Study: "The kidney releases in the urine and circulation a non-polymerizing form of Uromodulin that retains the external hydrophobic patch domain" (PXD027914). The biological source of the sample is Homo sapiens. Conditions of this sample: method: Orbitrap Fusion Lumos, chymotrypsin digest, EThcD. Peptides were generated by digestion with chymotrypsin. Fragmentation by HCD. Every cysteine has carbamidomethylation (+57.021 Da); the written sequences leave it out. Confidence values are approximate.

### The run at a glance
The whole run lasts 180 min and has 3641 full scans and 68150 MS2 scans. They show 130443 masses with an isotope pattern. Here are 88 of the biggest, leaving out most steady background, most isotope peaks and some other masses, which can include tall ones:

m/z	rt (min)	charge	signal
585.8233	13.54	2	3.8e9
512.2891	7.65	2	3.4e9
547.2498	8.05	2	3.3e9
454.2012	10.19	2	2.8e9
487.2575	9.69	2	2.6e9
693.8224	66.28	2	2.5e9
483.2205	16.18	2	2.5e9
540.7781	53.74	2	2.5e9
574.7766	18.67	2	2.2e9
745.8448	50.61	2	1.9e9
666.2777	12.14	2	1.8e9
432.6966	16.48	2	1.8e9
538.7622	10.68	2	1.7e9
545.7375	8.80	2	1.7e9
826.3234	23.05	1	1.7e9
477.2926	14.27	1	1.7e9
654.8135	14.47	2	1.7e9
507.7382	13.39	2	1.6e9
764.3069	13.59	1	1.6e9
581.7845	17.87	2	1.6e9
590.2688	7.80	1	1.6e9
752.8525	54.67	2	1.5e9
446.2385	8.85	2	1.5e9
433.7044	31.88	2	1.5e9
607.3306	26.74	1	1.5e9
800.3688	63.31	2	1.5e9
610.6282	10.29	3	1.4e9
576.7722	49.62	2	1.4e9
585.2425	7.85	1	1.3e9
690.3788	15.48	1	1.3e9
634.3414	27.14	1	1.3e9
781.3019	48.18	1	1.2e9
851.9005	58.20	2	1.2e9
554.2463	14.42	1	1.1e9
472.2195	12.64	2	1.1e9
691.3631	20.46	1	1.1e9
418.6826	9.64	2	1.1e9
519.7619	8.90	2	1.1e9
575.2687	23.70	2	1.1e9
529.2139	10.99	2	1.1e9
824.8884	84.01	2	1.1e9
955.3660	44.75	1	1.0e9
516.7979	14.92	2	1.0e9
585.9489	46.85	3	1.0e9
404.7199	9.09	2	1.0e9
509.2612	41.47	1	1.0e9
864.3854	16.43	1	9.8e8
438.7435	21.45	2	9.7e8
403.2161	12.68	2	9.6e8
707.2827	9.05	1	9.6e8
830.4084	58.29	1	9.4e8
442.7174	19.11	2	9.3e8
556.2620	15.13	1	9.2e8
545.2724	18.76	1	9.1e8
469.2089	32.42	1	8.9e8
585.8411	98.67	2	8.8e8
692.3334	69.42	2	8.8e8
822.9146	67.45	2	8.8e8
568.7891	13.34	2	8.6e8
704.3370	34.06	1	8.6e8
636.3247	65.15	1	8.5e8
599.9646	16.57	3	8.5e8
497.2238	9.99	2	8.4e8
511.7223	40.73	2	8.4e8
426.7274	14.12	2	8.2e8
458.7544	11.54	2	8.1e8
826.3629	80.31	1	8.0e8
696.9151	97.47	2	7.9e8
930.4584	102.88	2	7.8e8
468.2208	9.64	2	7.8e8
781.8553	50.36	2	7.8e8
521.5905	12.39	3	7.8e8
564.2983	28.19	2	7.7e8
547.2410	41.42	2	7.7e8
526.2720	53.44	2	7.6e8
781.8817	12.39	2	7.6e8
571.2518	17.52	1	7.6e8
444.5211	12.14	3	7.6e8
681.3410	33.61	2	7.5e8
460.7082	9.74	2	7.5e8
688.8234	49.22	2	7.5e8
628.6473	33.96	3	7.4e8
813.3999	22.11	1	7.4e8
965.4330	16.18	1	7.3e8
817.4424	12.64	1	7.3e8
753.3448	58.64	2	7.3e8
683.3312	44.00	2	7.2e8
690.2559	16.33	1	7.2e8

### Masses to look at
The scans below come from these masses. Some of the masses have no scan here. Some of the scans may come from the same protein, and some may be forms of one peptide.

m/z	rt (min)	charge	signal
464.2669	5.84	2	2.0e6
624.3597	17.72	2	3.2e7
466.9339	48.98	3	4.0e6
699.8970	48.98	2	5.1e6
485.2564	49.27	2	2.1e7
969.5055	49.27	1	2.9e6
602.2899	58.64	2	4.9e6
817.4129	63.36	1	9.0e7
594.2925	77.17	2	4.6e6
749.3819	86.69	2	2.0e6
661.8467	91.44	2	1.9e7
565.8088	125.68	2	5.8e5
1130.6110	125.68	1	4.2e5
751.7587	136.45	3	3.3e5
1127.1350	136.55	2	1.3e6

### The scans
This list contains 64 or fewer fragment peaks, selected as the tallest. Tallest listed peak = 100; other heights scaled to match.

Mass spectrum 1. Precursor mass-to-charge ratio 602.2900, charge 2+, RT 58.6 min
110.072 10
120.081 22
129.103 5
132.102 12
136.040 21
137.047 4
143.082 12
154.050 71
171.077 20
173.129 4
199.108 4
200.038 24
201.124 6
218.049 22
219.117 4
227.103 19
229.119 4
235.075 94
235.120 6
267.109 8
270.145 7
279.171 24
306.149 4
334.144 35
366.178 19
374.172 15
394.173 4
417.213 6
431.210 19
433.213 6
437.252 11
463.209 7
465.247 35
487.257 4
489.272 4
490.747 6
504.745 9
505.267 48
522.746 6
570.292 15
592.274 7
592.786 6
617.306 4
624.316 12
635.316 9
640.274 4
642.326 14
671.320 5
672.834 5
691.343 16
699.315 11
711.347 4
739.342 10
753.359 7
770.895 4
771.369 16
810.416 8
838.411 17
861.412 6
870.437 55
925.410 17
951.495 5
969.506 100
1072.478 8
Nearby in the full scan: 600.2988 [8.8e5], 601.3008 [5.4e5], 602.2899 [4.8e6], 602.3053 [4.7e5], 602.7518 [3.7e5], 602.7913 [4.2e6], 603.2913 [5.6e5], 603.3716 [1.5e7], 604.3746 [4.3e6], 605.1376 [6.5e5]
Putative IDs:
- SM(ox)VVEHPEFL (firm)
From: Gelsolin (GSN, P06396)
Fragment ions: imm H 110.072, imm F 120.081, y1 132.102, b2-CH4SO 171.077, internal PE-CO 199.108, internal VE-CO 201.124, internal PE 227.103, internal VE 229.119, b2 235.075, internal HP 235.120, internal EH 267.109, b3-CH4SO 270.145, y2 279.171, a3 306.149, b3 334.144, internal VEH 366.178, internal PEF 374.172, b4 433.213, b8++ 463.209, internal VVEH 465.247, y4-H2O 487.257, y4 505.267, prec-CH4SO++ 570.292, y5-H2O 624.316, b6-CH4SO 635.316, y5 642.326, a6 671.320, b6 699.315, y6-H2O 753.359, y6 771.369, b8-CH4SO 861.412, y7 870.437, b8 925.410, y8-H2O 951.495, y8 969.506, b9 1072.478

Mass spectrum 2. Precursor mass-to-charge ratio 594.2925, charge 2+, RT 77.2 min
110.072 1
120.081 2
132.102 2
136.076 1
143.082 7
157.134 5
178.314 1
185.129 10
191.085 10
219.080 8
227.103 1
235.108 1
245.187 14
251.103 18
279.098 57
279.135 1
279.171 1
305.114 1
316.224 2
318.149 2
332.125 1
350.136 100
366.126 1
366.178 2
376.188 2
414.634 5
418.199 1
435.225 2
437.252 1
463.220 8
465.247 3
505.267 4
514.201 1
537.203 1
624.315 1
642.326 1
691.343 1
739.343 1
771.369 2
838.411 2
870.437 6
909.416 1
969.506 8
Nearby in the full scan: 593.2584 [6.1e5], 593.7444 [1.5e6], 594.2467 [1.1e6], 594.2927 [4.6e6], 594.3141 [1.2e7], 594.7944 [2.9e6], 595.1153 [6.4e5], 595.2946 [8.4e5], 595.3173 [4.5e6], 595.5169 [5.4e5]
Relative to scan 1, this peptide measures about 15.99 Da lighter. The peaks in common include that scan's y1, y2, y4, y5, y6, y7 and y8. Shifted by that mass: scan 1's b2 to 219.080, b3 to 318.149, b8 to 909.416.
Putative IDs:
- SMVVEHPEFL (firm)
From: Gelsolin (GSN, P06396)
Fragment ions: imm H 110.072, imm F 120.081, y1 132.102, a2 191.085, b2 219.080, y2 279.171, b3 318.149, y4 505.267, y5-H2O 624.315, y5 642.326, y6 771.369, y7 870.437, b8 909.416, y8 969.506

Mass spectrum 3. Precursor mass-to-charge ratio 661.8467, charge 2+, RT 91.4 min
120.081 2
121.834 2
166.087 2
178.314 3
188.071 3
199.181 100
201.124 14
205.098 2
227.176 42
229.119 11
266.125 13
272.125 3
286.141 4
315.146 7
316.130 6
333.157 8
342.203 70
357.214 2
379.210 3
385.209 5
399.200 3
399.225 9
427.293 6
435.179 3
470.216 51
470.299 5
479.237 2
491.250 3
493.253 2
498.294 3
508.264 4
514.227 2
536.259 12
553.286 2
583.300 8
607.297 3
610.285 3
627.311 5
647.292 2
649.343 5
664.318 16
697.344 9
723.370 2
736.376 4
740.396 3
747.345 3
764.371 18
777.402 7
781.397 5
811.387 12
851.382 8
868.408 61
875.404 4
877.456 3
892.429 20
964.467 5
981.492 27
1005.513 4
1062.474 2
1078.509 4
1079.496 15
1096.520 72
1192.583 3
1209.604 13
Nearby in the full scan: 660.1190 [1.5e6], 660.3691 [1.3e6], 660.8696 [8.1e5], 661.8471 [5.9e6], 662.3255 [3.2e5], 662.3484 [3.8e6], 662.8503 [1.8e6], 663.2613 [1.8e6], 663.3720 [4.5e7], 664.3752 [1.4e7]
Putative IDs:
- ILDLGNNIHQW (firm)
From: Gelsolin (GSN, P06396)
Fragment ions: a2 199.181, internal LD-CO 201.124, y1 205.098, b2 227.176, internal LD 229.119, internal HQ 266.125, internal DLG 286.141, y2-H2O 315.146, y2-NH3 316.130, y2 333.157, b3 342.203, internal IHQ 379.210, internal LGNN 399.200, internal LDLG 399.225, y3 470.216, internal NNIH 479.237, y8++ 491.250, internal NIHQ 493.253, y4 583.300, y5 697.344, b7-NH3 723.370, b7 740.396, y6 811.387, y7-NH3 851.382, y7 868.408, y8-NH3 964.467, y8 981.492, y9-H2O 1078.509, y9-NH3 1079.496, y9 1096.520, y10-NH3 1192.583, y10 1209.604

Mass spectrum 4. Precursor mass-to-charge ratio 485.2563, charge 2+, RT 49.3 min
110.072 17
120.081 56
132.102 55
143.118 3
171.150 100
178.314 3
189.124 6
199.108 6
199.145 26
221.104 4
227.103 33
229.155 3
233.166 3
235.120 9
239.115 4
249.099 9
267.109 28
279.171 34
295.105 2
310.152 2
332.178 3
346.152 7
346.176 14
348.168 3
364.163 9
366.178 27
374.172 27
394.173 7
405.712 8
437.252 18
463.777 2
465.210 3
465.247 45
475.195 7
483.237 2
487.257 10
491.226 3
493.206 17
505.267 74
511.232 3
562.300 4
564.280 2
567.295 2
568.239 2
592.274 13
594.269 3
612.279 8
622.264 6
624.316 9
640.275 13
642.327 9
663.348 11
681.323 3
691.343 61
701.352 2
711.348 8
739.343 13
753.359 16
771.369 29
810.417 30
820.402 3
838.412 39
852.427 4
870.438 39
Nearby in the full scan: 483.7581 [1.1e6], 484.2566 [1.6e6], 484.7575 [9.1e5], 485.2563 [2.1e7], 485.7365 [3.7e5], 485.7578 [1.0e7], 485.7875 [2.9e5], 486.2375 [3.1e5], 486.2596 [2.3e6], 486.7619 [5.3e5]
Relative to scan 2, this peptide measures about 218.07 Da lighter. Shared peaks include that scan's y1, y2, y4, y5, y6 and y7. Moved by the same mass: that scan's b8 to 691.343 (b6 here).
Putative IDs:
- VVEHPEFL (firm)
From: Gelsolin (GSN, P06396)
Fragment ions: imm H 110.072, imm F 120.081, y1 132.102, a2 171.150, internal PE-CO 199.108, b2 199.145, internal PE 227.103, internal HP 235.120, internal EH-CO 239.115, internal EH-H2O 249.099, internal EH 267.109, y2 279.171, internal EHP-H2O 346.152, b6++ 346.176, internal VEH-H2O 348.168, internal EHP 364.163, internal VEH 366.178, internal PEF 374.172, a4 437.252, b4 465.247, y4-H2O 487.257, internal EHPE 493.206, y4 505.267, internal HPEF 511.232, b5 562.300, y5-H2O 624.316, y5 642.327, a6 663.348, b6 691.343, y6-H2O 753.359, y6 771.369, a7 810.417, b7-H2O 820.402, b7 838.412, y7-H2O 852.427, y7 870.438

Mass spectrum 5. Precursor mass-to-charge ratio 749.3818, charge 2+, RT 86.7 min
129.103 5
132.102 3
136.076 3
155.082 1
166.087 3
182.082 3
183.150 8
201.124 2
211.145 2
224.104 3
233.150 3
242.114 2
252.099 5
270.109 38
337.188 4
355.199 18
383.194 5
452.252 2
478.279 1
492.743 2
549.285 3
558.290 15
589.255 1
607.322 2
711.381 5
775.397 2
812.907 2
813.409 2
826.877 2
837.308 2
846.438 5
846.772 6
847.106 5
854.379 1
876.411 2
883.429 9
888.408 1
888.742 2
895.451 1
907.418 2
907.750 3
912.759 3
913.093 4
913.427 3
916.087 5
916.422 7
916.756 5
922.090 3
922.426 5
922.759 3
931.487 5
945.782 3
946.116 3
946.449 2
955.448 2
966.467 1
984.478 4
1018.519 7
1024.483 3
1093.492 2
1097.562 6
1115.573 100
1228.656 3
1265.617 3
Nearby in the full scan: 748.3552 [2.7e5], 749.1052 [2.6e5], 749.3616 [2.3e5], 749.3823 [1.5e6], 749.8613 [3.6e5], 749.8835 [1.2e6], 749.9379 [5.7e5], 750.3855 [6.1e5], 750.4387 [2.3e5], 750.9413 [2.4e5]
Putative IDs:
- DGPLPSGVRVDGDTL (firm)
From: Nectin-4 (NECTIN4, Q96NY8)
Fragment ions: y1 132.102, internal GP 155.082, internal PL-CO 183.150, internal PL 211.145, y2 233.150, a3 242.114, b3-H2O 252.099, b3 270.109, a4 355.199, b4 383.194, internal PLPSG 452.252, y11-H2O++ 549.285, y11++ 558.290, y7 775.397, y9 931.487, y10 1018.519, y11-H2O 1097.562, y11 1115.573, y12 1228.656, b13 1265.617

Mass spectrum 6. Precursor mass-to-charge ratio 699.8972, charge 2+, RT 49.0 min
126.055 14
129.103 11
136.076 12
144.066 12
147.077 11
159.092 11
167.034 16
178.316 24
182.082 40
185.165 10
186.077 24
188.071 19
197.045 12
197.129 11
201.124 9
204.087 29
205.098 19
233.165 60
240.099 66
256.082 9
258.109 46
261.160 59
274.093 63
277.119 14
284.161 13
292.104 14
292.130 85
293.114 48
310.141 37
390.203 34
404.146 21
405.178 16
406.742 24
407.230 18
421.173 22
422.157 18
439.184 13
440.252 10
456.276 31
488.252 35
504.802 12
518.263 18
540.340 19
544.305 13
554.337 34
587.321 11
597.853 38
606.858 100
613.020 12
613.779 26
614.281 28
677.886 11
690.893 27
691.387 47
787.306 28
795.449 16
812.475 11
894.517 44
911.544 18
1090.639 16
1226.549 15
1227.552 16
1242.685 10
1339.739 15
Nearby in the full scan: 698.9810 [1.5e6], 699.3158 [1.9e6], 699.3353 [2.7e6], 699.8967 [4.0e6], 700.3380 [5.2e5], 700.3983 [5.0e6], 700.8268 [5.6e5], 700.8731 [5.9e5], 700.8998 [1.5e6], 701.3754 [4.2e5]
Putative IDs:
- RVVRATEVPVSW (firm)
From: Gelsolin (GSN, P06396)
Fragment ions: imm W 159.092, y1 205.098, internal PVS 284.161, y2 292.130, b7++ 406.742, b8++ 456.276, y4 488.252, b9++ 504.802, b10++ 554.337, y5 587.321, b11++ 597.853, prec-H2O++ 690.893, prec-NH3++ 691.387, b7-NH3 795.449, b7 812.475, b8-NH3 894.517, b8 911.544, b10-NH3 1090.639, y11 1242.685

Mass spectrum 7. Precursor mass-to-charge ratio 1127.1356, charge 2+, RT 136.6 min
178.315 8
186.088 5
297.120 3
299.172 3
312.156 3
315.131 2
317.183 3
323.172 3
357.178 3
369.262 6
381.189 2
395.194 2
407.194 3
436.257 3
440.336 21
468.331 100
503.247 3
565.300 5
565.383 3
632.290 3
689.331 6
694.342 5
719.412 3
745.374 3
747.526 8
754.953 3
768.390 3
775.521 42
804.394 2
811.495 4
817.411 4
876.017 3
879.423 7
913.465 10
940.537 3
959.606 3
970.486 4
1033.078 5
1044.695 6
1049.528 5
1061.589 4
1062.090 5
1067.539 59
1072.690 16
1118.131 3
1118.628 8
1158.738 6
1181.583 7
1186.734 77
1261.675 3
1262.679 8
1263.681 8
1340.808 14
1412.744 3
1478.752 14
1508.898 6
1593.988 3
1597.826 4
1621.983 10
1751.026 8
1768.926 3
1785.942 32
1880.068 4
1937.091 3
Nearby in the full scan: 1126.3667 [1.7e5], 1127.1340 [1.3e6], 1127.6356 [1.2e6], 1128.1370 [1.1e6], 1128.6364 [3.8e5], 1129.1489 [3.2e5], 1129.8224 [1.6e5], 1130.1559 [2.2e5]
Putative IDs:
- RVLVPPLPSLNPGPALEEGQGL (firm)
From: Nectin-4 (NECTIN4, Q96NY8)
Fragment ions: internal GQ 186.088, internal EGQ-H2O 297.120, y3-H2O 299.172, internal EGQ 315.131, y3 317.183, internal PGPA 323.172, y4-NH3 357.178, b3 369.262, internal PGPAL 436.257, a4 440.336, b4 468.331, y5 503.247, internal PGPALE 565.300, b5 565.383, y6 632.290, y7 745.374, a7 747.526, b15++ 754.953, b7 775.521, b16++ 811.495, b17++ 876.017, y9 913.465, b18++ 940.537, b9 959.606, y10 970.486, b20++ 1033.078, a10 1044.695, y11-H2O 1049.528, b21++ 1061.589, b21++ isotope 1062.090, y11 1067.539, b10 1072.690, prec-H2O++ 1118.131, prec-NH3++ 1118.628, a11 1158.738, y12 1181.583, b11 1186.734, b13 1340.808, y15 1478.752, b15 1508.898, a16 1593.988, b16 1621.983, b17 1751.026, y18-NH3 1768.926, y18 1785.942, b18 1880.068, b19 1937.091

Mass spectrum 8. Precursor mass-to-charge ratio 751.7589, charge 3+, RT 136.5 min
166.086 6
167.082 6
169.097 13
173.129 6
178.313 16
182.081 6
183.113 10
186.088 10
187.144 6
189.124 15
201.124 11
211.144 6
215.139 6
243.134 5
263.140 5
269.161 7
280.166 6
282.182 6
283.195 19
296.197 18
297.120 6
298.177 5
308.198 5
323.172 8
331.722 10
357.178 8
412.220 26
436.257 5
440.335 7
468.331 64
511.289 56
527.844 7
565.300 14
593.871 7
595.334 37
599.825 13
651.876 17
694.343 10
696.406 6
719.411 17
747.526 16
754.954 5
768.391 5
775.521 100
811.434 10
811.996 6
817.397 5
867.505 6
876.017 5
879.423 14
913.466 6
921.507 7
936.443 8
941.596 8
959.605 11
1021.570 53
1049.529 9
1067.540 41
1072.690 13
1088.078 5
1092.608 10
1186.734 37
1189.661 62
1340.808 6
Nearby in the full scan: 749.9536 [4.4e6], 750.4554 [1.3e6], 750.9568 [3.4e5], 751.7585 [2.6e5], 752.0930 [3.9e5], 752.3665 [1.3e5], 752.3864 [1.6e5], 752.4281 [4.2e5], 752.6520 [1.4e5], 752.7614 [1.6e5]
Same neutral mass as scan 7, in a different charge state and at about the same time. Recurring here: scan 7's b9, b10, b11, b13, b15++, b17++, y9 and y11.
Putative IDs:
- RVLVPPLPSLNPGPALEEGQGL (firm)
From: Nectin-4 (NECTIN4, Q96NY8)
Fragment ions: y2 189.124, internal LPS-H2O 280.166, internal PAL 282.182, b5++ 283.195, internal LPS 298.177, internal PPL 308.198, internal PGPA 323.172, b6++ 331.722, y4-NH3 357.178, internal PSLN 412.220, internal PGPAL 436.257, a4 440.335, b4 468.331, b10-H2O++ 527.844, internal PGPALE 565.300, b11++ 593.871, a7 747.526, b15++ 754.954, b7 775.521, b17-NH3++ 867.505, b17++ 876.017, y9 913.466, b9-H2O 941.596, b9 959.605, y11-H2O 1049.529, y11 1067.540, b10 1072.690, b11 1186.734, b13 1340.808
Likely interfering peptide: VTLPAPLDTINVHL (2+), giving b2 201.124, y2 269.161, y6 696.406, y7 811.434, y9 1021.570, y10 1092.608, y11 1189.661

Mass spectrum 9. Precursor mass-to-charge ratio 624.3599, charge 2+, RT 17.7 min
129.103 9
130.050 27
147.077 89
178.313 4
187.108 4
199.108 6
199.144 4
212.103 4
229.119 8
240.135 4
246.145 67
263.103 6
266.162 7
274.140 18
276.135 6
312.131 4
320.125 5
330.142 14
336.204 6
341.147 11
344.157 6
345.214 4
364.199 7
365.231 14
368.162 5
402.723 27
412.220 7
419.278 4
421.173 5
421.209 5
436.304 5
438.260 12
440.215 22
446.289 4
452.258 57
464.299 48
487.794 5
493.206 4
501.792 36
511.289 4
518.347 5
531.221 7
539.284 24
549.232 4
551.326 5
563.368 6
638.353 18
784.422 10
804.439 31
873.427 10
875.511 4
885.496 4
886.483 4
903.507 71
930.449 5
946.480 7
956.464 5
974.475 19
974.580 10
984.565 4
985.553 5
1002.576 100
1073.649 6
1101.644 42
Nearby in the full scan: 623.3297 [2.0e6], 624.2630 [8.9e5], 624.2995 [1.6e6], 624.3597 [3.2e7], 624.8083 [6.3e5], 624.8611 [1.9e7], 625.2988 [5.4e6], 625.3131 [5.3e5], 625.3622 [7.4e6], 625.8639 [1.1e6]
Putative IDs:
- KHVVPNEVVVQ (firm)
From: Gelsolin (GSN, P06396)
Fragment ions: y1-NH3 130.050, y1 147.077, internal VV 199.144, internal PN 212.103, y2-NH3 229.119, y2 246.145, b2 266.162, internal HVV 336.204, internal PNE 341.147, y3 345.214, b3 365.231, b7++ 402.723, a4 436.304, internal VPNE 440.215, b4-H2O 446.289, b8++ 452.258, b4 464.299, b9++ 501.792, internal PNEVV 539.284, b10++ 551.326, internal PNEVVV 638.353, y7 784.422, b7 804.439, a8 875.511, b8-H2O 885.496, b8-NH3 886.483, b8 903.507, a9 974.580, b9-H2O 984.565, b9-NH3 985.553, b9 1002.576, a10 1073.649, b10 1101.644

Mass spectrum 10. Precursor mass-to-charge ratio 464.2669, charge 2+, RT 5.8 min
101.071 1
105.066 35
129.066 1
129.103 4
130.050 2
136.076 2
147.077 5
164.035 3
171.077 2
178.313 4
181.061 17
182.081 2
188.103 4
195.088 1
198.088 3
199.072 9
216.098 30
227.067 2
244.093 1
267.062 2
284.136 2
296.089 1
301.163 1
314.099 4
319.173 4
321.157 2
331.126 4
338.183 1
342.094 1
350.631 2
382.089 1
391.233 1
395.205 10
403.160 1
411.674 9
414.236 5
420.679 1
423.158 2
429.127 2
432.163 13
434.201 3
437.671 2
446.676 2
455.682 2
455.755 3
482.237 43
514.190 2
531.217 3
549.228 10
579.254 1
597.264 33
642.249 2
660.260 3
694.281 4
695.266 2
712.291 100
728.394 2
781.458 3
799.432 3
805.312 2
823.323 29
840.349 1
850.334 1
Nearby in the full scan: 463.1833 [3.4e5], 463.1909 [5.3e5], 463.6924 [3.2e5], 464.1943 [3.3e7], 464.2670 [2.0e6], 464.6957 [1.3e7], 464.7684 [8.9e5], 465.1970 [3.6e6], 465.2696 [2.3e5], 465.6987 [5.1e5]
Putative IDs:
- KAGKEPGLQ (fair)
From: Gelsolin (GSN, P06396), if the peptide is right
Fragment ions: imm Q 101.071, y1-H2O 129.066, y1-NH3 130.050, y1 147.077, b8++ 391.233, y4 414.236, prec-NH3++ 455.755, y7 728.394, b8 781.458, y8 799.432

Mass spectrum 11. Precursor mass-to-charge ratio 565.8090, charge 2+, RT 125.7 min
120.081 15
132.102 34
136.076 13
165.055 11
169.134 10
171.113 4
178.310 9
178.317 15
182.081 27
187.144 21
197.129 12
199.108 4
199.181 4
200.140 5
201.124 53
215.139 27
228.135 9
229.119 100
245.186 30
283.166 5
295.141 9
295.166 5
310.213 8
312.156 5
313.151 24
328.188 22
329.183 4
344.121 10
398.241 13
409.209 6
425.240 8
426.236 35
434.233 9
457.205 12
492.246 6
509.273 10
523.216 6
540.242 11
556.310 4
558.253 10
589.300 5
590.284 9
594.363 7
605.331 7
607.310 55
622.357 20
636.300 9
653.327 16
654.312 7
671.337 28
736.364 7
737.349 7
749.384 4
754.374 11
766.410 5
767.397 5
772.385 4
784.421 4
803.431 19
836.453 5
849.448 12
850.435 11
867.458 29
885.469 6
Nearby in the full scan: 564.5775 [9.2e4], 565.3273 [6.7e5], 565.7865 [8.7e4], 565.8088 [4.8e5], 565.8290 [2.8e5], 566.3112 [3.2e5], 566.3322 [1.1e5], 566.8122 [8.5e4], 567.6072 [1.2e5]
Putative IDs:
- DLVPVPTNLY (firm)
From: Gelsolin (GSN, P06396)
Fragment ions: imm Y 136.076, y1 182.081, a2 201.124, b2 229.119, internal PTN-H2O 295.141, y2 295.166, internal LVP 310.213, internal PTN 313.151, b3 328.188, internal TNL 329.183, y3 409.209, b4 425.240, internal PTNL 426.236, y4-H2O 492.246, internal PVPTN 509.273, y5-H2O 589.300, y5-NH3 590.284, y5 607.310, internal PVPTNL 622.357, y7 803.431, b8 836.453, y8-NH3 885.469

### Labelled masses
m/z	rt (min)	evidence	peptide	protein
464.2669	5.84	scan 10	KAGKEPGLQ (uncertain)	GSN, if the peptide is right
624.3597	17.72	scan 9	KHVVPNEVVVQ	GSN
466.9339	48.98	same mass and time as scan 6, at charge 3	RVVRATEVPVSW	GSN
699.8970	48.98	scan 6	RVVRATEVPVSW	GSN
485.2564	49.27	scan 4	VVEHPEFL	GSN
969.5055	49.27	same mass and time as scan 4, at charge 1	VVEHPEFL	GSN
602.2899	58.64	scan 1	SM(ox)VVEHPEFL	GSN
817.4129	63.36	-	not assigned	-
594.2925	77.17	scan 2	SMVVEHPEFL	GSN
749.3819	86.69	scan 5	DGPLPSGVRVDGDTL	NECTIN4
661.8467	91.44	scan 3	ILDLGNNIHQW	GSN
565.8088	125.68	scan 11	DLVPVPTNLY	GSN
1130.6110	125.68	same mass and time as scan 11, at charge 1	DLVPVPTNLY	GSN
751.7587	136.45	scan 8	RVLVPPLPSLNPGPALEEGQGL	NECTIN4
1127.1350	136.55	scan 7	RVLVPPLPSLNPGPALEEGQGL	NECTIN4

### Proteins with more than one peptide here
- Scans 1, 2, 3, 4, 6, 9 and 11: 6 peptides of Gelsolin (GSN, P06396). These scans cover residues 51-60, 77-86, 177-187, 196-207 and 217-227 of its 782 residues. Scan 10 may belong here too.
- Scans 5, 7 and 8: 2 peptides of Nectin-4 (NECTIN4, Q96NY8). These scans cover residues 144-165 and 286-300 of its 510 residues.